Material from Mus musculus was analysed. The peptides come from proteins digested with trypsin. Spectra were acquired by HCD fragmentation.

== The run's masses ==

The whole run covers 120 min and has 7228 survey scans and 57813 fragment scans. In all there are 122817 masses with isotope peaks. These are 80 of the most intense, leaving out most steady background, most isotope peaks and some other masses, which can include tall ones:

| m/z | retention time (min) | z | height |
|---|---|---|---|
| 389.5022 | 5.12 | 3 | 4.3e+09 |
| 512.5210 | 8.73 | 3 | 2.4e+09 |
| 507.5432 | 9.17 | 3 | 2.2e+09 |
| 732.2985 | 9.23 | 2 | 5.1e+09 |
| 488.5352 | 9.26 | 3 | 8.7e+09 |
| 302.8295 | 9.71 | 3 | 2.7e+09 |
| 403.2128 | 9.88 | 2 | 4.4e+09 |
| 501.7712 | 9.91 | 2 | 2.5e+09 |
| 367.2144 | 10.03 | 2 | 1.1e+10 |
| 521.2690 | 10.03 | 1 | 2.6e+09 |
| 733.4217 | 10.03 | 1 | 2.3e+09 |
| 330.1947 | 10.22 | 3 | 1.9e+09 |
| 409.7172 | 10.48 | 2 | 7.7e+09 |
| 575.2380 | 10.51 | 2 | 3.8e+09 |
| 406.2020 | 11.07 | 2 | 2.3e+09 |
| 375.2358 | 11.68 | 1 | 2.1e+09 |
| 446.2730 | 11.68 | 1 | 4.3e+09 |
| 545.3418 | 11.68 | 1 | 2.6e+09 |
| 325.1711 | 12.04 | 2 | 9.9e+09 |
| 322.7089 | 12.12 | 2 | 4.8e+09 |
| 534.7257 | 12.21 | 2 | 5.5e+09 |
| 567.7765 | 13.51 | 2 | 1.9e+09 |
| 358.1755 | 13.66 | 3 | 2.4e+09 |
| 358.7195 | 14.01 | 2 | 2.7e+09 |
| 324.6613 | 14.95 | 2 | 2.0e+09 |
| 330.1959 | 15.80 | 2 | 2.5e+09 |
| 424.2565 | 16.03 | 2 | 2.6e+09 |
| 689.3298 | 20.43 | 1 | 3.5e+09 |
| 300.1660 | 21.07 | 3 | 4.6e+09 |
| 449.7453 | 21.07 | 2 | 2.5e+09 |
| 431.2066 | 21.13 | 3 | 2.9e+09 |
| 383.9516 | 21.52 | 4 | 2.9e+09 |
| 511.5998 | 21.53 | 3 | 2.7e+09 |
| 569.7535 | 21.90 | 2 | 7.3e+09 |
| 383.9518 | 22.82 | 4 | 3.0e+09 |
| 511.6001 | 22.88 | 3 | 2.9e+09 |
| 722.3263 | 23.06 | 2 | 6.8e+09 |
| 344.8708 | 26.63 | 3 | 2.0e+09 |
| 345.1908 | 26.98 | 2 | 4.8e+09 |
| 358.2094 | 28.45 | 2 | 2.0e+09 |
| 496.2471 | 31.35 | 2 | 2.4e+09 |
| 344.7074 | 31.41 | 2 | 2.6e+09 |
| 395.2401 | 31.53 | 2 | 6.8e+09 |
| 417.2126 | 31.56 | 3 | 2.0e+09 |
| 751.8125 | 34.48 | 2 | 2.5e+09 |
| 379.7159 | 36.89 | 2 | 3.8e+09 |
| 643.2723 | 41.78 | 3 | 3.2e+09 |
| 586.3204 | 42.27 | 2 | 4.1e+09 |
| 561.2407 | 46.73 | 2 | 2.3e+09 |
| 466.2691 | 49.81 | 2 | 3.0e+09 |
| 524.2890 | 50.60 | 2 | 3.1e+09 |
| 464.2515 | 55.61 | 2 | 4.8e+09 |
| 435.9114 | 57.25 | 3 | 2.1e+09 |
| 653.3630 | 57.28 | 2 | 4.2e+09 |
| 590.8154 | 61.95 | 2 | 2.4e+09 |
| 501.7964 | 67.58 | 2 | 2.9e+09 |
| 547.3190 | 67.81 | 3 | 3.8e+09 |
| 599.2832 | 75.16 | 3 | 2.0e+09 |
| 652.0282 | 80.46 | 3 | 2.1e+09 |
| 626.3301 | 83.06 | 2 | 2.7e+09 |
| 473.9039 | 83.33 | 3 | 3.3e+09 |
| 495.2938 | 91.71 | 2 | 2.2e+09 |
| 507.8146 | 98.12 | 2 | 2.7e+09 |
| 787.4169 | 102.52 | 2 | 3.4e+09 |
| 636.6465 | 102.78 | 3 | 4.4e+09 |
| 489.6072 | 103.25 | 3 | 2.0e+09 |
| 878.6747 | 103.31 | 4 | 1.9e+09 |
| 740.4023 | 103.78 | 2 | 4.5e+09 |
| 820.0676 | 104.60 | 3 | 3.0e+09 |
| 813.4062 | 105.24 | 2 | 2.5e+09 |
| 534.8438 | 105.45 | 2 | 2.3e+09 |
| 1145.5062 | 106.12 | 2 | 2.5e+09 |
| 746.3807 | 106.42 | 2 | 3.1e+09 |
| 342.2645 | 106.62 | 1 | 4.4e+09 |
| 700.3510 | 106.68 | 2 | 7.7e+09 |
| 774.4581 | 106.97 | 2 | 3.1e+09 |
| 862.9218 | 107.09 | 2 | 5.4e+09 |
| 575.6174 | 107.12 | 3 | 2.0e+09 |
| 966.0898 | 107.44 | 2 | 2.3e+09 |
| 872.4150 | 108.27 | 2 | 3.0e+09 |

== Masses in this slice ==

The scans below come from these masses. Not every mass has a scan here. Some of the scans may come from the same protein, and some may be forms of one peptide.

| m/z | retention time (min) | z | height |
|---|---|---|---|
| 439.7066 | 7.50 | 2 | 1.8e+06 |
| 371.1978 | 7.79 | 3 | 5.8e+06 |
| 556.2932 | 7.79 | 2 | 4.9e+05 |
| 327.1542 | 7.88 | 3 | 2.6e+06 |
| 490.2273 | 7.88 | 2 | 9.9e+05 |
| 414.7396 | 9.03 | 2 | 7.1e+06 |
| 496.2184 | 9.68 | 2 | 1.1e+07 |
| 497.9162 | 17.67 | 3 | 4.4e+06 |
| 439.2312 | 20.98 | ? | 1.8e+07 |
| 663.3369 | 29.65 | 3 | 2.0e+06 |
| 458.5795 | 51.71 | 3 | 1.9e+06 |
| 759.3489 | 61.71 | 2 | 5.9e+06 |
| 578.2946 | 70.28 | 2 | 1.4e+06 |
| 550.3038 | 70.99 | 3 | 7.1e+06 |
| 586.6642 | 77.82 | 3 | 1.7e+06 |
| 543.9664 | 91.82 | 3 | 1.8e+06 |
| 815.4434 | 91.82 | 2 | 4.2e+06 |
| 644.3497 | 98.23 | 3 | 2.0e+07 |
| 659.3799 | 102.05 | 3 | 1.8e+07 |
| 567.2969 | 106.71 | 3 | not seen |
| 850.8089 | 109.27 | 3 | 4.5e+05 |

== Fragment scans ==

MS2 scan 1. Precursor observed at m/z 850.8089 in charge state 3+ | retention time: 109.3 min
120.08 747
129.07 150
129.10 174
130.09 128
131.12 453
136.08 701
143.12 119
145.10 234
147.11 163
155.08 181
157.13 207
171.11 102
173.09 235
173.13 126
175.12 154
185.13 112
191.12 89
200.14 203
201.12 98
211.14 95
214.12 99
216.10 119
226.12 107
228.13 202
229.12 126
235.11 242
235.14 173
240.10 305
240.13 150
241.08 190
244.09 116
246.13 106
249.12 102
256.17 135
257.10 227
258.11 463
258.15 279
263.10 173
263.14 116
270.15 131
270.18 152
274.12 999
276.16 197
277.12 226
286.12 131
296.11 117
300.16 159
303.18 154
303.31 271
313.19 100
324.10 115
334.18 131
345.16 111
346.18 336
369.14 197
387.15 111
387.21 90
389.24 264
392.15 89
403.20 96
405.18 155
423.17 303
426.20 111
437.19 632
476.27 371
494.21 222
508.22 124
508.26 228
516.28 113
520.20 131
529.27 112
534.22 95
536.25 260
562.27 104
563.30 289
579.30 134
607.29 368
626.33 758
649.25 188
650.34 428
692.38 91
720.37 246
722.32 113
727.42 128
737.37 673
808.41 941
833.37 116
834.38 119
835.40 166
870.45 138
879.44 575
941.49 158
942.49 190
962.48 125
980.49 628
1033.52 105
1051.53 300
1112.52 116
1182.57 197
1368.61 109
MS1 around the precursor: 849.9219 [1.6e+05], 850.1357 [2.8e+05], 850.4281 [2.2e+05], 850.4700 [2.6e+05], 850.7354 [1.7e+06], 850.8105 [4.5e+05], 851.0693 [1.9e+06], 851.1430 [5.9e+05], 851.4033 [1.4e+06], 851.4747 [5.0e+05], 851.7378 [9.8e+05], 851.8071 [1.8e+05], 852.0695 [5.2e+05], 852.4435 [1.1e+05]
Peaks accounted for: 626.33 is y(5), 941.49 is y(8), 303.18 is y(2), 175.12 is y(1), 870.45 is y(7), 256.17 is b(3), 727.42 is b(7), 529.27 is y(4)
Sequences that fit:
1. AALIMQVLQLTADQIAMLPPEQR: 0.60
Another precursor seems to contribute: LC(+57.02)YVALDFEQEMATAASSSSLEK [z=3] - 147.11 is y(1), 274.12 is b(2), 276.16 is y(2), 389.24 is y(3), 437.19 is b(3), 476.27 is y(4), 536.25 is b(4), 563.30 is y(5), 607.29 is b(5), 650.34 is y(6), 720.37 is b(6), 737.37 is y(7), 808.41 is y(8), 835.40 is b(7), 879.44 is y(9), 980.49 is y(10), 1051.53 is y(11), 1182.57 is y(12), 1368.61 is b(11)

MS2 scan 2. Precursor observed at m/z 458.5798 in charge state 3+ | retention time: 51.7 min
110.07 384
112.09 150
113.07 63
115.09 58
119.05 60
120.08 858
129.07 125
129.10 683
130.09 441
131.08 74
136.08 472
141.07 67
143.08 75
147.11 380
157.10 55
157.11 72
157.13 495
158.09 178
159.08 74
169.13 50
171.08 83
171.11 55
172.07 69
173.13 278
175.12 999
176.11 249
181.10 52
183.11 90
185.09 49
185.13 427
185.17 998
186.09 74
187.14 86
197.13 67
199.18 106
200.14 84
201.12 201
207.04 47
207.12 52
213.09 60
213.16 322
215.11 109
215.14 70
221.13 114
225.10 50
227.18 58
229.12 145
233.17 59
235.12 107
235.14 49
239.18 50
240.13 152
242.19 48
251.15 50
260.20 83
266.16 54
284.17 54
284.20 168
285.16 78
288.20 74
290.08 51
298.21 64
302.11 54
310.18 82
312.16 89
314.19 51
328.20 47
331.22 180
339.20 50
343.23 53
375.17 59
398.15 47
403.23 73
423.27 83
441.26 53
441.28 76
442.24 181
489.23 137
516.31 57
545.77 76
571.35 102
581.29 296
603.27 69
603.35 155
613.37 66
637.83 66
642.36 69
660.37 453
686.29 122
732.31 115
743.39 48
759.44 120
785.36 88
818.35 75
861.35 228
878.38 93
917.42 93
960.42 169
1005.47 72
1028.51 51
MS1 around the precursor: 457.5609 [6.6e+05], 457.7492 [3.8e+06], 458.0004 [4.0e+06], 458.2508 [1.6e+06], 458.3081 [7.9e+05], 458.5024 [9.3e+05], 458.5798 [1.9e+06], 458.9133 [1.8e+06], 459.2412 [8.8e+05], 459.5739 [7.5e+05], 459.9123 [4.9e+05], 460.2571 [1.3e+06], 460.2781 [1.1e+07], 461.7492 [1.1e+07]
Peaks accounted for: 175.12 is y(1), 185.17 is a(2), 213.16 is b(2), 581.29 is y(9)²⁺, 861.35 is y(6)-NH3, 331.22 is y(2), 158.09 is y(1)-NH3, 960.42 is y(7)-NH3, 284.20 is b(3), 112.09 is imm R-NH3, 489.23 is y(7)²⁺, 732.31 is y(5)-NH3, 878.38 is y(6), 545.77 is y(8)²⁺, 157.11 is y(1)-H2O, 603.27 is y(4)-NH3, 637.83 is y(10)²⁺, 298.21 is internal-LAL, 375.17 is y(5)²⁺, 314.19 is y(2)-NH3
Sequences that fit:
1. VLALVEEC(+57.02)ERR: 0.99

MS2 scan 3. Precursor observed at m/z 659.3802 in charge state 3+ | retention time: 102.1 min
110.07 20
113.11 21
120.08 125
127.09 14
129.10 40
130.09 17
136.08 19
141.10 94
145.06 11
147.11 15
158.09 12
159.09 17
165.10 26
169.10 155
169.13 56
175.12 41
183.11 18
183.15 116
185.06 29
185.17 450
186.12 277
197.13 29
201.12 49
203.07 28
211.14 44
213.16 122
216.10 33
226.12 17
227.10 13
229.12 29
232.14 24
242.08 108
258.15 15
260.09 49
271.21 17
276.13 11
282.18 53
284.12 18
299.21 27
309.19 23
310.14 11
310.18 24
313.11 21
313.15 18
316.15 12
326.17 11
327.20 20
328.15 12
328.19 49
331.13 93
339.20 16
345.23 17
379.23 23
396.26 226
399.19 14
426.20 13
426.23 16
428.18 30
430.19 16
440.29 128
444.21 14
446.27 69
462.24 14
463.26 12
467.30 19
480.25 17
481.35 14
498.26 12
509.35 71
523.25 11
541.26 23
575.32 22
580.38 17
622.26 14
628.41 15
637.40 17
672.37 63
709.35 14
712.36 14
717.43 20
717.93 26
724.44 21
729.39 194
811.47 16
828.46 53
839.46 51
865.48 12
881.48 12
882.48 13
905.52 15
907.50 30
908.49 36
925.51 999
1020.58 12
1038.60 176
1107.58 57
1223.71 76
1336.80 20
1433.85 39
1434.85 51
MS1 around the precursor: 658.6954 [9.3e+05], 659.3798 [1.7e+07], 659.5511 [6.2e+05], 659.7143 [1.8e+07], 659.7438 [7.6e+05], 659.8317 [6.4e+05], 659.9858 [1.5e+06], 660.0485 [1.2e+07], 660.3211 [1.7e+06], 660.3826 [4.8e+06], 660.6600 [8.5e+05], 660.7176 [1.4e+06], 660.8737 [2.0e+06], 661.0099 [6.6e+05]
Peaks accounted for: no assignments
Sequences that fit: none found

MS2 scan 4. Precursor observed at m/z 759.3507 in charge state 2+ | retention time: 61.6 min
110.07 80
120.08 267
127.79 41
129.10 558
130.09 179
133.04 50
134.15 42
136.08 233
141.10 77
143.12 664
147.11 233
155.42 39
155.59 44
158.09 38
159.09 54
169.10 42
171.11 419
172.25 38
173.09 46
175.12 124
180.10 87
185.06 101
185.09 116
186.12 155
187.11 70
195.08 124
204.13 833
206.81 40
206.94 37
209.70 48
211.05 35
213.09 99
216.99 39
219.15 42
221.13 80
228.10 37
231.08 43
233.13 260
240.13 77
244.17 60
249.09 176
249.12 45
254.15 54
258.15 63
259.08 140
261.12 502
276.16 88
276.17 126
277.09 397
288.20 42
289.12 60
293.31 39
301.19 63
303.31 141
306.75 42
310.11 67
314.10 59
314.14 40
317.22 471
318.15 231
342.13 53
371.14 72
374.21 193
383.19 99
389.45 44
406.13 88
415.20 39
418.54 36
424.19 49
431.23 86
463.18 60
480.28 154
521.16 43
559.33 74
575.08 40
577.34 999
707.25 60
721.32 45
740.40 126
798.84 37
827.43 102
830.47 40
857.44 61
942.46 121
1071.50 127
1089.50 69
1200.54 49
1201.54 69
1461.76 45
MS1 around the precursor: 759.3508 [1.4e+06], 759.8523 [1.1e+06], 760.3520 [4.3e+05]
Peaks accounted for: 577.34 is y(5), 204.13 is y(2), 143.12 is a(2), 129.10 is y(1)-H2O, 261.12 is internal-YP, 317.22 is y(3), 171.11 is b(2), 277.09 is internal-M(+15.99)E, 233.13 is internal-YP-CO, 136.08 is imm Y, 147.11 is y(1), 318.15 is b(3), 374.21 is internal-PYI, 130.09 is y(1)-NH3, 249.09 is internal-M(+15.99)E-CO, 186.12 is y(2)-H2O, 480.28 is y(4), 259.08 is internal-M(+15.99)E-H2O, 1071.50 is y(9), 740.40 is y(6), 942.46 is y(8), 827.43 is y(7), 383.19 is b(4)-CH4SO, 406.13 is internal-M(+15.99)EE, 431.23 is internal-PYIG, 187.11 is y(2)-NH3, 1201.54 is y(10) iso1, 463.18 is internal-DSYP, 254.15 is b(3)-CH4SO, 1200.54 is y(10), 424.19 is internal-YPY, 521.16 is internal-M(+15.99)EED
Sequences that fit:
1. GIM(+15.99)EEDSYPYIGK: 0.99

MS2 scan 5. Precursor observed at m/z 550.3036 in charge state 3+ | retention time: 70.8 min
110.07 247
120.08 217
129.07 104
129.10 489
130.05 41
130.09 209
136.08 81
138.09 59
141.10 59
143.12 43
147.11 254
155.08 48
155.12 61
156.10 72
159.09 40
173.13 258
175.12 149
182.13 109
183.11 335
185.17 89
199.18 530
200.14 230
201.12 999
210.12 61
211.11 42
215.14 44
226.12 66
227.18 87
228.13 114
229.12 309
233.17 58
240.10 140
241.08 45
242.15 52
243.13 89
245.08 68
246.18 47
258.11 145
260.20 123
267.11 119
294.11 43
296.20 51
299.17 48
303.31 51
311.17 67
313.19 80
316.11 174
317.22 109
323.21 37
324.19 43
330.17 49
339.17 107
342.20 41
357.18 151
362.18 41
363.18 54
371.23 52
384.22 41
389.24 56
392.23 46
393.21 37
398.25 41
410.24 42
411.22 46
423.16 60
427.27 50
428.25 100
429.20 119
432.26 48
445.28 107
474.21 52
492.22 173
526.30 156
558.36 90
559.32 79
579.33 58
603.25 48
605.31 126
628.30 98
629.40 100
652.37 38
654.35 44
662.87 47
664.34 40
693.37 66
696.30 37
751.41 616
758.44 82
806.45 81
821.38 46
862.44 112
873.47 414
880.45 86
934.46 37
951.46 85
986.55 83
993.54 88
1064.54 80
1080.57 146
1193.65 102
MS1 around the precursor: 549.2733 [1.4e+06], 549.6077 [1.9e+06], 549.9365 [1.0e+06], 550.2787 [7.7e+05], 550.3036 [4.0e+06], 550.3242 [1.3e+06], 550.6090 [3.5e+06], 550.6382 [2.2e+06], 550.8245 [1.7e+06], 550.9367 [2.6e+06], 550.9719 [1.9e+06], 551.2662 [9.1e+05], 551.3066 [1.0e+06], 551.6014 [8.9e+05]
Peaks accounted for: 201.12 is a(2), 751.41 is y(6), 129.10 is y(1)-H2O, 229.12 is b(2), 147.11 is y(1), 110.07 is imm H, 130.09 is y(1)-NH3, 492.22 is internal-EPQH, 526.30 is y(4), 357.18 is b(3), 1080.57 is y(9), 605.31 is internal-PQHEL, 260.20 is y(2), 862.44 is y(7)-H2O, 339.17 is b(3)-H2O, 1193.65 is y(10), 428.25 is internal-QVLS, 993.54 is y(8), 880.45 is y(7), 389.24 is y(3), 363.18 is internal-PQH, 371.23 is y(3)-H2O, 330.17 is internal-SLE, 654.35 is y(5), 211.11 is b(2)-H2O
Sequences that fit:
1. VEQVLSLEPQHELK: 0.99
Another precursor seems to contribute: LLDEAIQAVK [z=2] - 227.18 is b(2), 246.18 is y(2), 317.22 is y(3), 342.20 is b(3), 445.28 is y(4), 558.36 is y(5), 629.40 is y(6), 758.44 is y(7), 873.47 is y(8), 986.55 is y(9)

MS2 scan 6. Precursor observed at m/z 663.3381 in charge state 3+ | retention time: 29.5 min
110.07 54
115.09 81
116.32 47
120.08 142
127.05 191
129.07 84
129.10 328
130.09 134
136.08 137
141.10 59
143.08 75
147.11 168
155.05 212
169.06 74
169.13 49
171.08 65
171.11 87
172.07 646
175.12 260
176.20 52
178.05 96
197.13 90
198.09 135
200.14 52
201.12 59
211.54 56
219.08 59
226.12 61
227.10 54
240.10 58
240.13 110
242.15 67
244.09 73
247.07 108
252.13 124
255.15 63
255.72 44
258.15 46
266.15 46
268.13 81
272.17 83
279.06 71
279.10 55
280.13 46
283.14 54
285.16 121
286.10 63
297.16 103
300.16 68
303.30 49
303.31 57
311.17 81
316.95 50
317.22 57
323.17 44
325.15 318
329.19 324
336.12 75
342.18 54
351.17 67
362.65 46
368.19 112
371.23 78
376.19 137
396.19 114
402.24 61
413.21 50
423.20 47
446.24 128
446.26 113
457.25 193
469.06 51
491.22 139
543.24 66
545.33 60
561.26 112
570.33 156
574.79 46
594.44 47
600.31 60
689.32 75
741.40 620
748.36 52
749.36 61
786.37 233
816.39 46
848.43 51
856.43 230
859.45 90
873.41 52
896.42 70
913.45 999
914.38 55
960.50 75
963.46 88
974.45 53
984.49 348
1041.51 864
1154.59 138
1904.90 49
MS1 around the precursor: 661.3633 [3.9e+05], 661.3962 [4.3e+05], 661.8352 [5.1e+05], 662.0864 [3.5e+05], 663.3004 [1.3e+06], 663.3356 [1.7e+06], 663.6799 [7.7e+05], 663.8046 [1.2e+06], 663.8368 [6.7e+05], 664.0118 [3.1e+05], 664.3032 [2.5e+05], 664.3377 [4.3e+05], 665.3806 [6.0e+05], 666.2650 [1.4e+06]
Peaks accounted for: 175.12 is y(1), 786.37 is y(7), 120.08 is imm F, 446.24 is y(4), 561.26 is y(5), 272.17 is y(2), 689.32 is y(6), 242.15 is b(4)²⁺, 255.15 is y(2)-NH3, 342.18 is y(3)-NH3, 974.45 is y(9), 873.41 is y(8)
Sequences that fit:
1. KPEKPLFSSTSPQDSSPR: 0.90

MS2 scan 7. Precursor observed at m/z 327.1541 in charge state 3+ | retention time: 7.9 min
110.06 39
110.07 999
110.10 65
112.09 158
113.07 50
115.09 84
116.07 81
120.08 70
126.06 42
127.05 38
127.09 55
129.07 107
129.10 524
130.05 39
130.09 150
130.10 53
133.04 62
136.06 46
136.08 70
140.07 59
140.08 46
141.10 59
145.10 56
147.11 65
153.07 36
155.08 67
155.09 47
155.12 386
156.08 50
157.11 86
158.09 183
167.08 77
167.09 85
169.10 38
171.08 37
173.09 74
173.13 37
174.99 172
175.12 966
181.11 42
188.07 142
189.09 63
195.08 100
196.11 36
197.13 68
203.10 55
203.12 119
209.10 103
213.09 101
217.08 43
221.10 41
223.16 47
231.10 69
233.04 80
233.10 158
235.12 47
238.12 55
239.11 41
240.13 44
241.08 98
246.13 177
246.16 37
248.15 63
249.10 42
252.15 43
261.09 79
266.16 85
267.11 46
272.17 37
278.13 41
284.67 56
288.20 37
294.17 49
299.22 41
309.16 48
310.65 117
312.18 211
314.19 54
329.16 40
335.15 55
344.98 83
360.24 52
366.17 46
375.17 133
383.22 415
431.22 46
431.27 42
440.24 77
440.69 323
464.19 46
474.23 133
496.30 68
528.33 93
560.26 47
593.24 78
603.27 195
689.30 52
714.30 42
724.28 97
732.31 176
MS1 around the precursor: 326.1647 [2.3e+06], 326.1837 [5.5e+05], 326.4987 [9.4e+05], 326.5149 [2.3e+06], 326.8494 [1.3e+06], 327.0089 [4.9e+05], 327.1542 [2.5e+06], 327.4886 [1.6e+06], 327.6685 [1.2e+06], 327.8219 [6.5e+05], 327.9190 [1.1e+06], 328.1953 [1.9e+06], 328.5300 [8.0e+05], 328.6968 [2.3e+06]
Peaks accounted for: 175.12 is y(1), 440.69 is y(6)²⁺, 603.27 is y(4)-NH3, 158.09 is y(1)-NH3, 246.13 is y(3)²⁺, 732.31 is y(5)-NH3, 112.09 is imm R-NH3, 474.23 is y(3)-NH3, 375.17 is y(5)²⁺, 203.12 is a(2), 310.65 is y(4)²⁺, 157.11 is y(1)-H2O, 133.04 is imm C(cam), 314.19 is y(2)-NH3, 366.17 is y(5)-H2O²⁺
Sequences that fit:
1. VMEEC(+57.02)RR: 0.99

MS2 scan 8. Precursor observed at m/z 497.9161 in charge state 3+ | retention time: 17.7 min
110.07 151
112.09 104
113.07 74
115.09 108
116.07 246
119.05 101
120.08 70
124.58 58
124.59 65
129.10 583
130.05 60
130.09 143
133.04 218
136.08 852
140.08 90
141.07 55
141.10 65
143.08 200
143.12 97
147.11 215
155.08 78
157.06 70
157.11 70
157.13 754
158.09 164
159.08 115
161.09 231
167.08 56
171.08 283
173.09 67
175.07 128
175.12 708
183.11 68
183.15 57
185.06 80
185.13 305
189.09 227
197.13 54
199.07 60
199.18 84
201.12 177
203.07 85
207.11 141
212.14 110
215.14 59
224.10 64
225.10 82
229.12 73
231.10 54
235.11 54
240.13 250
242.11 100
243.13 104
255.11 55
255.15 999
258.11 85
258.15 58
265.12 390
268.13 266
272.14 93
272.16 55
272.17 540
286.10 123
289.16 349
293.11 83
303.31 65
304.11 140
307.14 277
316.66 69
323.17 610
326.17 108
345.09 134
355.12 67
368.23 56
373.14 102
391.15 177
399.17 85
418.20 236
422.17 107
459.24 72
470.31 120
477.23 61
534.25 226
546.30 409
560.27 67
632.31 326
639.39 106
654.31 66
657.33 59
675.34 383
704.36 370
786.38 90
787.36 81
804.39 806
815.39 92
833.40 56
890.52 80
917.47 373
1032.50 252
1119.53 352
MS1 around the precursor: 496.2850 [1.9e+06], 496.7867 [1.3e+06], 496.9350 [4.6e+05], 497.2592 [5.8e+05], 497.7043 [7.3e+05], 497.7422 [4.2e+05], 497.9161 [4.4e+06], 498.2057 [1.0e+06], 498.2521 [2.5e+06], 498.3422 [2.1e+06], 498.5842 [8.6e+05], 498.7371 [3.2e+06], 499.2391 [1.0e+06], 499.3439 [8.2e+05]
Peaks accounted for: 804.39 is y(6), 157.13 is a(2), 175.12 is y(1), 546.30 is y(4), 675.34 is y(5), 917.47 is y(7), 1119.53 is y(9), 289.16 is y(2), 185.13 is b(2), 1032.50 is y(8), 418.20 is y(3), 391.15 is internal-STSD, 158.09 is y(1)-NH3, 304.11 is internal-TSD, 286.10 is internal-TSD-H2O, 112.09 is imm R-NH3, 272.14 is y(2)-NH3, 786.38 is y(6)-H2O, 787.36 is y(6)-NH3, 459.24 is y(7)²⁺, 157.11 is y(1)-H2O, 560.27 is y(9)²⁺, 654.31 is y(11)²⁺, 657.33 is y(5)-H2O, 272.16 is b(3)
Sequences that fit:
1. LASTSDIEEKENR: 0.99

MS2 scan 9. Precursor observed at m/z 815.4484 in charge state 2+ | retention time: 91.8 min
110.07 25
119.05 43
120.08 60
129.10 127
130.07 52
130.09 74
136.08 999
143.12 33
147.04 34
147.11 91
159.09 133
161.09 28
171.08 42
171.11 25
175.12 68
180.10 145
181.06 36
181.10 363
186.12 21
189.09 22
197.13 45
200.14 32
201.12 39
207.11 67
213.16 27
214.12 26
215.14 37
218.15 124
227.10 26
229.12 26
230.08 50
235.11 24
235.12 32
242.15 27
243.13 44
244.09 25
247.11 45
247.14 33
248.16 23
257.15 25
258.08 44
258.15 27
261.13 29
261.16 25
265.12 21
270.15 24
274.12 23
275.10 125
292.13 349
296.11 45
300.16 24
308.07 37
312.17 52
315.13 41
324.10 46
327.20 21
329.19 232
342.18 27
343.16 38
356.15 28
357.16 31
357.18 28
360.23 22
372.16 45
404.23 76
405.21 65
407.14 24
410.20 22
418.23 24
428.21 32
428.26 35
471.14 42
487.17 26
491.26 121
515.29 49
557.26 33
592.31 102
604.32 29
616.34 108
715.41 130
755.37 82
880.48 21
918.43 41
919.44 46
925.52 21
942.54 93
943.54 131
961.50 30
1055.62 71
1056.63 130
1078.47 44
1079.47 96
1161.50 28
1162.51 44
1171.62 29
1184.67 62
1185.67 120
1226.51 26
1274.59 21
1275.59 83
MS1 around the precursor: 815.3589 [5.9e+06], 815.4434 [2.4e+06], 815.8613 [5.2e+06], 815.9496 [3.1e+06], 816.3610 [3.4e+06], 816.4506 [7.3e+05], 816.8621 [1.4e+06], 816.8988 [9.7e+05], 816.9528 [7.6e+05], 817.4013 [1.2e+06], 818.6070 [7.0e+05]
Peaks accounted for: 329.19 is y(3), 715.41 is y(7), 616.34 is y(6), 942.54 is y(9), 1055.62 is y(10), 175.12 is y(1), 1184.67 is y(11), 312.17 is y(3)-NH3, 515.29 is y(5), 171.08 is b(2)-H2O, 315.13 is b(4)-H2O, 428.26 is y(4), 557.26 is b(6)-H2O, 428.21 is b(5)-H2O, 161.09 is a(2), 189.09 is b(2), 925.52 is y(9)-NH3
Sequences that fit:
1. TSSGLELQVVTSVPGR: 0.99

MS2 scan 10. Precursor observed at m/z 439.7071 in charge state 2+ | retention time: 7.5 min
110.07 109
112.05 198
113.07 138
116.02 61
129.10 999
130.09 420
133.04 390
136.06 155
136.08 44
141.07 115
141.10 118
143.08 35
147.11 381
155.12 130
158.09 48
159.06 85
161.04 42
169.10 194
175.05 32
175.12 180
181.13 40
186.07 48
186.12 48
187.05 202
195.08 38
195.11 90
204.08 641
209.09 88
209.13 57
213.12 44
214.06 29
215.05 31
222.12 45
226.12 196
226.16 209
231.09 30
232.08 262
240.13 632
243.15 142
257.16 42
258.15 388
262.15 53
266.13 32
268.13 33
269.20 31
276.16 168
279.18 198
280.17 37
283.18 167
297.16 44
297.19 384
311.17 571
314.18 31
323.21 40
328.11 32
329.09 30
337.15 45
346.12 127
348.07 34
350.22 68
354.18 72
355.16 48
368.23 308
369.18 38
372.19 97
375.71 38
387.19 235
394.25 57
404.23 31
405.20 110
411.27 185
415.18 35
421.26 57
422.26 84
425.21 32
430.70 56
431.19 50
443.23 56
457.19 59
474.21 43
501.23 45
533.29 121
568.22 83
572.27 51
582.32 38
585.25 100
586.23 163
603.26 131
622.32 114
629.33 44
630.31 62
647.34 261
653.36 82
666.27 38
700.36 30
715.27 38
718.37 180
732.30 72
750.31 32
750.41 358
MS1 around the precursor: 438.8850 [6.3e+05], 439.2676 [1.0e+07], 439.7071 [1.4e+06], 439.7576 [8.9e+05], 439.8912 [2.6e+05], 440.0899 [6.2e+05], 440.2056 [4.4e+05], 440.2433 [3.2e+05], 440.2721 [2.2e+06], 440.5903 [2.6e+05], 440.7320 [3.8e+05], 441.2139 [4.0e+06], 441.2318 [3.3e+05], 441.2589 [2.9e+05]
Peaks accounted for: 129.10 is y(1)-H2O, 204.08 is a(2), 130.09 is y(1)-NH3, 133.04 is a(1), 258.15 is y(2)-H2O, 147.11 is y(1), 232.08 is b(2), 647.34 is y(5), 387.19 is y(3)-H2O, 718.37 is y(6), 276.16 is y(2), 586.23 is b(5)-NH3, 603.26 is b(5), 346.12 is b(3), 533.29 is y(4), 405.20 is y(3), 585.25 is b(5)-H2O, 372.19 is internal-NKE, 732.30 is b(6), 354.18 is internal-NKE-H2O, 630.31 is y(5)-NH3, 457.19 is b(4)-NH3, 430.70 is precursor-H2O²⁺, 443.23 is internal-ANKE, 431.19 is precursor-NH3²⁺, 501.23 is internal-NKEE, 629.33 is y(5)-H2O, 474.21 is b(4), 715.27 is b(6)-NH3, 328.11 is b(3)-H2O, 314.18 is internal-ANK, 329.09 is b(3)-NH3, 700.36 is y(6)-H2O, 214.06 is b(2)-H2O
Sequences that fit:
1. C(+57.02)ANKEEK: 0.99

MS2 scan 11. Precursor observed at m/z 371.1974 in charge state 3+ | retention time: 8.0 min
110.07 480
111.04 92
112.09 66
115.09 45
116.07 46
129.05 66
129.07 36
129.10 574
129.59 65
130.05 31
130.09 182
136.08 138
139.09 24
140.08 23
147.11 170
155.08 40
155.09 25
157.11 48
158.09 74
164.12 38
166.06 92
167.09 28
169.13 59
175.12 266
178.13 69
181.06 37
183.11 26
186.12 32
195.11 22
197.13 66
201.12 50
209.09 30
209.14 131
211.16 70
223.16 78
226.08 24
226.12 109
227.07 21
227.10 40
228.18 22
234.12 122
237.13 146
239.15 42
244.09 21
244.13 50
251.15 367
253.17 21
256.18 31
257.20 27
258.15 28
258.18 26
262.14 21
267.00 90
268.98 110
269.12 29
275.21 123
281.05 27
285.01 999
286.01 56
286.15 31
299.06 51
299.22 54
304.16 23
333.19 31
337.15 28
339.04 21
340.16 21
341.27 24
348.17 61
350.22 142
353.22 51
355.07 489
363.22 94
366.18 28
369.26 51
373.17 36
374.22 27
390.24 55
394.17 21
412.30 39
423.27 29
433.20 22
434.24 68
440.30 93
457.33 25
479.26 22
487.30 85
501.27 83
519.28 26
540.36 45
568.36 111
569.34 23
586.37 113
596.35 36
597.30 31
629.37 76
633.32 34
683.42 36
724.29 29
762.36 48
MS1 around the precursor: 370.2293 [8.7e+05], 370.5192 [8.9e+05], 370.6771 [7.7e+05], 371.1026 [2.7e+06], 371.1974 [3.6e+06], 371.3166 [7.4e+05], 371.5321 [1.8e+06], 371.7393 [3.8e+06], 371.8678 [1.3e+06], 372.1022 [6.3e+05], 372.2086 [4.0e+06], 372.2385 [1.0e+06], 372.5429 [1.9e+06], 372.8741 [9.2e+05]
Peaks accounted for: 129.10 is y(1)-H2O, 110.07 is imm H, 251.15 is b(2), 130.09 is y(1)-NH3, 147.11 is y(1), 350.22 is b(3), 275.21 is y(2), 501.27 is y(4)-H2O, 223.16 is a(2), 129.59 is y(2)-NH3²⁺, 348.17 is internal-HVE-H2O, 390.24 is y(3), 762.36 is y(6), 373.17 is y(6)-NH3²⁺, 633.32 is y(5), 366.18 is internal-HVE, 257.20 is y(2)-H2O, 258.18 is y(2)-NH3, 519.28 is y(4), 479.26 is b(4)
Sequences that fit:
1. LHVENEDKK: 0.99

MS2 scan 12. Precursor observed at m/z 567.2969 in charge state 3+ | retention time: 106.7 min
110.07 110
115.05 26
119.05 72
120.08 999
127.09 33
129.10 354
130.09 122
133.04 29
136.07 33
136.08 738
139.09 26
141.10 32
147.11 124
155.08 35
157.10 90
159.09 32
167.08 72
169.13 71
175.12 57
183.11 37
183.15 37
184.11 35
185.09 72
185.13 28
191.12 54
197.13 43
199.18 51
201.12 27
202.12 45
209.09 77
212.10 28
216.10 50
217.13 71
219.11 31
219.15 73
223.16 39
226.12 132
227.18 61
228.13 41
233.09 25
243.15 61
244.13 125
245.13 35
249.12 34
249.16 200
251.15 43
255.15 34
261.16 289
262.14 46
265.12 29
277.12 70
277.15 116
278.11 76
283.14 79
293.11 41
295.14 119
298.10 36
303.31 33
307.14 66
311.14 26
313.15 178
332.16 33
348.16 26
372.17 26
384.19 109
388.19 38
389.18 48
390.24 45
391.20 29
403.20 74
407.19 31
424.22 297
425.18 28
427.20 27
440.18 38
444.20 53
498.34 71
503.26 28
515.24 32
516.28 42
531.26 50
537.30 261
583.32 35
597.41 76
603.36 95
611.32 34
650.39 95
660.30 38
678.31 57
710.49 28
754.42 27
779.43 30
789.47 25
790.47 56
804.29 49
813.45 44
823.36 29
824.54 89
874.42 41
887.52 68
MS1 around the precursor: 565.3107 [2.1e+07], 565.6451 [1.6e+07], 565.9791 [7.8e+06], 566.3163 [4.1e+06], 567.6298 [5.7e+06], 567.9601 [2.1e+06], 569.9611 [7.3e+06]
Peaks accounted for: 120.08 is imm F, 136.08 is imm Y, 129.10 is y(1)-H2O, 424.22 is y(3), 261.16 is y(2), 537.30 is y(4), 313.15 is internal-PSQ, 244.13 is y(2)-NH3, 147.11 is y(1), 130.09 is y(1)-NH3, 295.14 is internal-PSQ-H2O, 384.19 is internal-PSQA, 650.39 is y(5), 243.15 is y(2)-H2O, 531.26 is internal-PSQAF, 390.24 is internal-YIL, 813.45 is y(6), 228.13 is b(3), 660.30 is internal-PSQAFE, 440.18 is internal-FEY, 583.32 is a(7), 611.32 is b(7), 407.19 is y(3)-NH3, 391.20 is internal-LYN, 115.05 is b(2), 348.16 is internal-AFE
Sequences that fit:
1. GGLPSQAFEYILYNK: 0.99

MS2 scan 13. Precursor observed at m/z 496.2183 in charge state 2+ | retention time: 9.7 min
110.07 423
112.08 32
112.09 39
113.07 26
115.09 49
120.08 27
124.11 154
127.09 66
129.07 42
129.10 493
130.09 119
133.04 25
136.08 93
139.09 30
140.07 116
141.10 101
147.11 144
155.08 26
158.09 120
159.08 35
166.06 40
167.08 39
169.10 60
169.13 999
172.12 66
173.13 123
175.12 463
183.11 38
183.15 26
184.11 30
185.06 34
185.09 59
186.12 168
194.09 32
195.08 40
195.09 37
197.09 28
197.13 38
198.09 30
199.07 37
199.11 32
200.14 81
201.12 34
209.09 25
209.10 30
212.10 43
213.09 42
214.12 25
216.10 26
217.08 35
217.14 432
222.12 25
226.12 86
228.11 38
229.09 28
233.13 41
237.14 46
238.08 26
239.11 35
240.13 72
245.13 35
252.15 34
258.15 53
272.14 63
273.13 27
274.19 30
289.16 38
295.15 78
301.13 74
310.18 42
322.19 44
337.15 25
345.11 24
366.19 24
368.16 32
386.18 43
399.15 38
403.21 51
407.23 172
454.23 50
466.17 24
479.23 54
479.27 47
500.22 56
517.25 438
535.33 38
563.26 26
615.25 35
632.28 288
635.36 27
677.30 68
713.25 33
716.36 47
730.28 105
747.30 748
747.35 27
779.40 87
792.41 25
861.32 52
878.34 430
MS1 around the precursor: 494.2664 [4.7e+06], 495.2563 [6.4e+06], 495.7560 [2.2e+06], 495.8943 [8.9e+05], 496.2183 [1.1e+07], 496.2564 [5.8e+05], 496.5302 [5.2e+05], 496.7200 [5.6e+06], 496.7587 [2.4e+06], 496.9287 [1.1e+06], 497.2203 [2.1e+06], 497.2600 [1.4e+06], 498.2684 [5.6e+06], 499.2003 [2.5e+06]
Peaks accounted for: 747.30 is y(6), 175.12 is y(1), 517.25 is y(4), 217.14 is a(2), 878.34 is y(7), 632.28 is y(5), 158.09 is y(1)-NH3, 730.28 is y(6)-NH3, 272.14 is y(2)-NH3, 500.22 is y(4)-NH3, 861.32 is y(7)-NH3, 403.21 is y(3), 386.18 is y(3)-NH3, 112.09 is imm R-NH3, 289.16 is y(2), 615.25 is y(5)-NH3, 245.13 is b(2), 345.11 is internal-DDN
Sequences that fit:
1. IMDDNNNR: 0.99

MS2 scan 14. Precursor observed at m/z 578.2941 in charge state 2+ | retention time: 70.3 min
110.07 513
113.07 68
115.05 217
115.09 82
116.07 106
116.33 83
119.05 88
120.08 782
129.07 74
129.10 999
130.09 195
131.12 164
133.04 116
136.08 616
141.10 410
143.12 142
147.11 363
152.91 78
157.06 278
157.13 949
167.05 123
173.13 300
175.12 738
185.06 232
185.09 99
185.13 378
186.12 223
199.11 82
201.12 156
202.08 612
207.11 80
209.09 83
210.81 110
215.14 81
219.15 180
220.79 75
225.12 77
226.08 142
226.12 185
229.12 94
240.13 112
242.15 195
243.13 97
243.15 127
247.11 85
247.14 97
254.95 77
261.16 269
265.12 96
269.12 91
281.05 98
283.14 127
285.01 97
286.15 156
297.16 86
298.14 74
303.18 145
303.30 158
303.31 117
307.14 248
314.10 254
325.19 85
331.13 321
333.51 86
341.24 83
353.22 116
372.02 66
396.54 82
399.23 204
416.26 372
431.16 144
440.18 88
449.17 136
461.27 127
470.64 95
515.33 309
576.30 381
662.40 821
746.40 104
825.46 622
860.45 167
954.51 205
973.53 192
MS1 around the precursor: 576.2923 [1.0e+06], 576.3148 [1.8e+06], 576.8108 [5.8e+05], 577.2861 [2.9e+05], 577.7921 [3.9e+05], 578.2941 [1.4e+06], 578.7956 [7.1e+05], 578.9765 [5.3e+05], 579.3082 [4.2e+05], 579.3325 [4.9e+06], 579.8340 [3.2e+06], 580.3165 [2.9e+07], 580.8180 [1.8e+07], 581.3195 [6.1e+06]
Peaks accounted for: 662.40 is y(5), 120.08 is imm F, 175.12 is y(1), 825.46 is y(6), 136.08 is imm Y, 202.08 is b(2), 416.26 is y(3), 331.13 is b(3), 515.33 is y(4), 314.10 is b(3)-NH3, 185.06 is b(2)-NH3, 954.51 is y(7), 399.23 is y(3)-NH3, 286.15 is y(2)-NH3, 303.18 is y(2), 440.18 is internal-EYF
Sequences that fit:
1. SNEYFVLQR: 0.99

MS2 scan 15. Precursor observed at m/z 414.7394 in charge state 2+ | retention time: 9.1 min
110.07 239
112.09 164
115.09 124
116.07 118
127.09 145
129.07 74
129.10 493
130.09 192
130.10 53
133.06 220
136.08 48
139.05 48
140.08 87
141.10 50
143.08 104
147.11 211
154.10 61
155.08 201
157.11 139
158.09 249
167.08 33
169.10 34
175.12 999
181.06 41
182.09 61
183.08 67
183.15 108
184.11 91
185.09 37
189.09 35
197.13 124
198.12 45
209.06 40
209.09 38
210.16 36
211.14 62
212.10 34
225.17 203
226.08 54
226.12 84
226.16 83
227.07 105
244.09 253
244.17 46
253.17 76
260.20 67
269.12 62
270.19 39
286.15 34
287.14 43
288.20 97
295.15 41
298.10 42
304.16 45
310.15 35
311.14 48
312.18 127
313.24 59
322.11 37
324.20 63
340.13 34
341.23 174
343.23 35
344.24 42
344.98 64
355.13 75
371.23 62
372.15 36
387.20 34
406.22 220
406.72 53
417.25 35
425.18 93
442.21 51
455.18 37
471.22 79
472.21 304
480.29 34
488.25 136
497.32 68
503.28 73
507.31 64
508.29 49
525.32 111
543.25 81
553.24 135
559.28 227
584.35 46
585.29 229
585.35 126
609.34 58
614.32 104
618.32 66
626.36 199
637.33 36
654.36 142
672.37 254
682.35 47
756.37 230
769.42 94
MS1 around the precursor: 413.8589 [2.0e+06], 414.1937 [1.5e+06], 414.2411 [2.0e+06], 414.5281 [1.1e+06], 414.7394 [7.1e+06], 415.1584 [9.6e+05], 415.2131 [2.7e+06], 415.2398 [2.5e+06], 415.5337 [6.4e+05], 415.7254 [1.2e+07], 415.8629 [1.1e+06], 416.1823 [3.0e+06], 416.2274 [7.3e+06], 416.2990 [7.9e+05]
Peaks accounted for: 175.12 is y(1), 672.37 is y(6), 158.09 is y(1)-NH3, 559.28 is y(5), 406.22 is precursor-NH3²⁺, 626.36 is a(6), 341.23 is b(3), 112.09 is imm R-NH3, 654.36 is b(6), 157.11 is y(1)-H2O, 488.25 is y(4), 525.32 is b(5), 471.22 is y(4)-NH3, 253.17 is b(2)-NH3, 497.32 is a(5), 507.31 is b(5)-H2O, 324.20 is b(3)-NH3, 313.24 is a(3), 508.29 is b(5)-NH3, 304.16 is y(2), 287.14 is y(2)-NH3, 270.19 is b(2), 637.33 is b(6)-NH3, 286.15 is y(2)-H2O
Sequences that fit:
1. RLAPSER: 0.99

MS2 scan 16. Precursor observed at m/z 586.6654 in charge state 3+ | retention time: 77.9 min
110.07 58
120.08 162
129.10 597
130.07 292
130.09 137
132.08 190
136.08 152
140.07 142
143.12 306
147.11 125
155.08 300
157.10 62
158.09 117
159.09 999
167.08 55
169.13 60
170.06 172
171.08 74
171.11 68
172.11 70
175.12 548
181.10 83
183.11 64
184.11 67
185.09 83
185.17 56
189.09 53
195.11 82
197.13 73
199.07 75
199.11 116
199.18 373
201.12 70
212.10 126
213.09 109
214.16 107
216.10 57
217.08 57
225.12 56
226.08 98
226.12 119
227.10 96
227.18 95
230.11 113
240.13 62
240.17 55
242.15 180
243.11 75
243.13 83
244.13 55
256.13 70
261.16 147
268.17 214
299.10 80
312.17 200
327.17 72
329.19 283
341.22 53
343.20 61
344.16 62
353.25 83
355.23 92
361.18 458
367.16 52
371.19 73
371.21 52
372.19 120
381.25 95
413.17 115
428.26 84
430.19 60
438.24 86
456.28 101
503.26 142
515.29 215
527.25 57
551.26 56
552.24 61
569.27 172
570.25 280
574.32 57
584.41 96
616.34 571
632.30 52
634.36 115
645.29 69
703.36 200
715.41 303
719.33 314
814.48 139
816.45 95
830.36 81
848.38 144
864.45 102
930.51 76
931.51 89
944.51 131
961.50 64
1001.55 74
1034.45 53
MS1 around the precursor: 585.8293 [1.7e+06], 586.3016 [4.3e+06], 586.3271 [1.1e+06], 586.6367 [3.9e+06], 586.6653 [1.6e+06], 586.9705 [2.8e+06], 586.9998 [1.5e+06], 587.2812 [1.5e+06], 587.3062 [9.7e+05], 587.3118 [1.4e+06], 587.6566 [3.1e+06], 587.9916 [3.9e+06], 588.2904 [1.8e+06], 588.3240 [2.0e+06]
Against scan 9, the neutral mass is about 128.09 Da heavier. Recurring here: that scan's y(1), y(3), y(4), y(5), y(6) and y(7).
Peaks accounted for: 616.34 is y(6), 175.12 is y(1), 715.41 is y(7), 329.19 is y(3), 515.29 is y(5), 312.17 is y(3)-NH3, 703.36 is b(7), 814.48 is y(8), 944.51 is b(9), 158.09 is y(1)-NH3, 816.45 is b(8), 428.26 is y(4), 371.19 is internal-ELQ, 574.32 is b(6), 341.22 is internal-LQV
Sequences that fit:
1. KTSSGLELQVVTSVPGR: 0.99
Another precursor seems to contribute: IIQTPGLWESENQNK [z=3] - 147.11 is y(1), 227.18 is b(2), 261.16 is y(2), 355.23 is b(3), 456.28 is b(4), 503.26 is y(4), 632.30 is y(5), 719.33 is y(6), 848.38 is y(7), 1034.45 is y(8)

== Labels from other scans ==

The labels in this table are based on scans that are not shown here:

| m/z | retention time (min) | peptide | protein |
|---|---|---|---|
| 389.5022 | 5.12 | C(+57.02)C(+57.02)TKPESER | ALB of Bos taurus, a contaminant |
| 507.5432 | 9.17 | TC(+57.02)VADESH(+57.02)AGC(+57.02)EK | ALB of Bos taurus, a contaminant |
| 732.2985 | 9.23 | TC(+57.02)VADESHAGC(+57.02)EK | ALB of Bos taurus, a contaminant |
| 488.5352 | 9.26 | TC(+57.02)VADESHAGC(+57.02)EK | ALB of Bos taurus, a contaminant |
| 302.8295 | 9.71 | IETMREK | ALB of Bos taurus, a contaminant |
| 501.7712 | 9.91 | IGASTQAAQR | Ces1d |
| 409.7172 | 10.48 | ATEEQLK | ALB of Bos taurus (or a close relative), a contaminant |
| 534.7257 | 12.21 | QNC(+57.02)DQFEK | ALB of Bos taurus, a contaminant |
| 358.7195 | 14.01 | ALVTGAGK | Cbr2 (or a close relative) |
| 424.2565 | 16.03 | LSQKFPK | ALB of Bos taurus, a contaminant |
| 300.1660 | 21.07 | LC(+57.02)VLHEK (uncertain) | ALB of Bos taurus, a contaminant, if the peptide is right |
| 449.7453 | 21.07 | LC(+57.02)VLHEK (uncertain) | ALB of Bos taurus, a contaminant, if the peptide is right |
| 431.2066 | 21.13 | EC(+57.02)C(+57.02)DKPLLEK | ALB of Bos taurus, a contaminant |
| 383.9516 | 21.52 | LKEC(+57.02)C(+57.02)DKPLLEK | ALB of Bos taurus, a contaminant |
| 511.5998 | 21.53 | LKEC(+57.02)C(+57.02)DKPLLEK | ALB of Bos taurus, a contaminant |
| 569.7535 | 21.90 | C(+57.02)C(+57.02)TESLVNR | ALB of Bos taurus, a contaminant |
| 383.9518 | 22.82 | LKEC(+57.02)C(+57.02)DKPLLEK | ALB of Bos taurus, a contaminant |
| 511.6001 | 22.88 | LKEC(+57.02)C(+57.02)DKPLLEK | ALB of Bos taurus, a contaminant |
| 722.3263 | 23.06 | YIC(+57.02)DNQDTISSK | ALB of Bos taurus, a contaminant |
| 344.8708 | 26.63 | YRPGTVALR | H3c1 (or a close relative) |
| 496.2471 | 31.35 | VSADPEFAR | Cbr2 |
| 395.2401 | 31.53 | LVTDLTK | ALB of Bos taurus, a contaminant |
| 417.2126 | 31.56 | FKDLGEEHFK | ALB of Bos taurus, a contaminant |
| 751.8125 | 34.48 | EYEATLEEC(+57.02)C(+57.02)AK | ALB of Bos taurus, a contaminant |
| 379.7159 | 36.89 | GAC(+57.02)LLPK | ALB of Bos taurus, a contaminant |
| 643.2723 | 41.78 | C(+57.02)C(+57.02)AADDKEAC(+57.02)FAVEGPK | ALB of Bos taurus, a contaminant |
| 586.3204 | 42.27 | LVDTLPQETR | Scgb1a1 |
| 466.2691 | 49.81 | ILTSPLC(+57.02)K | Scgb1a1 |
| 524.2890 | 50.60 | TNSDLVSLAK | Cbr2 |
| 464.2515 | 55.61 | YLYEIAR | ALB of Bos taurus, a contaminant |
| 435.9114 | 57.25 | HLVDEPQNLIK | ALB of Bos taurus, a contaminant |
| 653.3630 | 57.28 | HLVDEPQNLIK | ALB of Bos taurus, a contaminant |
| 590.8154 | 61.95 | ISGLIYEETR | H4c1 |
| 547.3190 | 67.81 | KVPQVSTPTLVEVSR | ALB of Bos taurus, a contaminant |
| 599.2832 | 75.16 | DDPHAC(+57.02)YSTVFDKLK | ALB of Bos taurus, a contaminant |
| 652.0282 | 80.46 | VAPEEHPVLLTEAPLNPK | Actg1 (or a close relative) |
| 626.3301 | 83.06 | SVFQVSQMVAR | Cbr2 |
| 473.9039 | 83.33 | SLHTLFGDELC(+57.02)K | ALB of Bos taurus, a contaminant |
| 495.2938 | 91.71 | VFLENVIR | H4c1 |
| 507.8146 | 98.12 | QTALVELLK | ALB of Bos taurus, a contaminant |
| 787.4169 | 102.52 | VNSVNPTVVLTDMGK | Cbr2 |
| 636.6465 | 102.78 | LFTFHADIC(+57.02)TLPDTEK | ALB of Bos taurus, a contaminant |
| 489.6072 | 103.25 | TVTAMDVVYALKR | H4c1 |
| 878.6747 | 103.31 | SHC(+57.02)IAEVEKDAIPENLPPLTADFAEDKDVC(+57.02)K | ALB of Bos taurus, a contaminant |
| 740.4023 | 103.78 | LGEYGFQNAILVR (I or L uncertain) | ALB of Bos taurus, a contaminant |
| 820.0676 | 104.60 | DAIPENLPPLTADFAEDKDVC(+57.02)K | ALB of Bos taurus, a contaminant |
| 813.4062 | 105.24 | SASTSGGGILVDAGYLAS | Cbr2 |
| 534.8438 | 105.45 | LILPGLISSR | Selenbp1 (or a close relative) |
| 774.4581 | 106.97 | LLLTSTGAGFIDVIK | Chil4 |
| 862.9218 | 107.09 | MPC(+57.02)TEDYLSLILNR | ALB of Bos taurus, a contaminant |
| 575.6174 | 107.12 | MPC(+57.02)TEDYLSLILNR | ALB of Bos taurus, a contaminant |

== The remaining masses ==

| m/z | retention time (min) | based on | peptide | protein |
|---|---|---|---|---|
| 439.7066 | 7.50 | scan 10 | C(+57.02)ANKEEK | Gsr |
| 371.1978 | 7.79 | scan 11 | LHVENEDKK | Arcn1 |
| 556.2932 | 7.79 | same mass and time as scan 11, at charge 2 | LHVENEDKK | Arcn1 |
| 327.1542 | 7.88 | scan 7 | VMEEC(+57.02)RR | Vapb |
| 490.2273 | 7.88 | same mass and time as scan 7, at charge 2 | VMEEC(+57.02)RR | Vapb |
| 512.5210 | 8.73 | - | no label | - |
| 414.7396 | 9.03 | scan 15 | RLAPSER | Sftpc |
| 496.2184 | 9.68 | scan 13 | IMDDNNNR | Capsl |
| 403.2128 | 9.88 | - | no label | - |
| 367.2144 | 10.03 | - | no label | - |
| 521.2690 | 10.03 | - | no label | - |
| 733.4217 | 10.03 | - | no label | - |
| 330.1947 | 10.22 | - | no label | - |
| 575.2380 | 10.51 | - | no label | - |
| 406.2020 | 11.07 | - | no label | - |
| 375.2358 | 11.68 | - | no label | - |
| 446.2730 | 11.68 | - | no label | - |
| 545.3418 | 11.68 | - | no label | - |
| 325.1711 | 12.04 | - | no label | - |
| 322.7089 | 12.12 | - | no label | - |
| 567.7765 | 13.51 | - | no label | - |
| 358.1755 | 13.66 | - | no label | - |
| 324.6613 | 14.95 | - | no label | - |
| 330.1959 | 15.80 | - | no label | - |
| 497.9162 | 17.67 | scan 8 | LASTSDIEEKENR | Ppp1r12a |
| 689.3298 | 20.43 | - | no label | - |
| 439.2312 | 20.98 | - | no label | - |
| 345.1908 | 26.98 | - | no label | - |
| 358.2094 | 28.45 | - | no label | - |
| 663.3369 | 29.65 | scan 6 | KPEKPLFSSTSPQDSSPR | Nfib |
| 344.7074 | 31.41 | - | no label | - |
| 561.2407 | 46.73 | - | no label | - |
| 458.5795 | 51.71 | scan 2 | VLALVEEC(+57.02)ERR | Tfip11 |
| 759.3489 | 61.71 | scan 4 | GIM(+15.99)EEDSYPYIGK | Ctsh |
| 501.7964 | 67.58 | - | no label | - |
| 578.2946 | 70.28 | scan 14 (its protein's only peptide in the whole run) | SNEYFVLQR | Tbc1d8b (rests on one peptide) |
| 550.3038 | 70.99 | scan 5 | VEQVLSLEPQHELK | Vapb |
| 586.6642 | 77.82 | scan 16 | KTSSGLELQVVTSVPGR | Gsr |
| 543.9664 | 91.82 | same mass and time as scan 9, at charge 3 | TSSGLELQVVTSVPGR | Gsr |
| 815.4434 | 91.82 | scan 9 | TSSGLELQVVTSVPGR | Gsr |
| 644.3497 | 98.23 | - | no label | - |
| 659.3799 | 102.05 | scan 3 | no label | - |
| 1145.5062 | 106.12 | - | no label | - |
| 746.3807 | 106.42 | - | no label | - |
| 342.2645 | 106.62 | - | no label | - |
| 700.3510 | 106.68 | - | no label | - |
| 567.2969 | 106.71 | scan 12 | GGLPSQAFEYILYNK | Ctsh |
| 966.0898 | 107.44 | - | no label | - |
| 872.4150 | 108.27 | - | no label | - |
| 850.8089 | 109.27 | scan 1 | AALIMQVLQLTADQIAMLPPEQR (uncertain) | Cstf2 (or a close relative), if the peptide is right |

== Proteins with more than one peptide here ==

- Scans 4 and 12: 2 peptides of Pro-cathepsin H (Ctsh, P49935). These scans cover residues 181-208 of its 333 residues.
- Scans 5 and 7: 2 peptides of Vesicle-associated membrane protein-associated protein B (Vapb, Q9QY76). These scans cover residues 4-17 and 169-175 of its 243 residues.
- Scans 9, 10 and 16: 3 peptides of Glutathione reductase, mitochondrial (Gsr, P47791). These scans cover residues 278-294 and 445-451 of its 500 residues.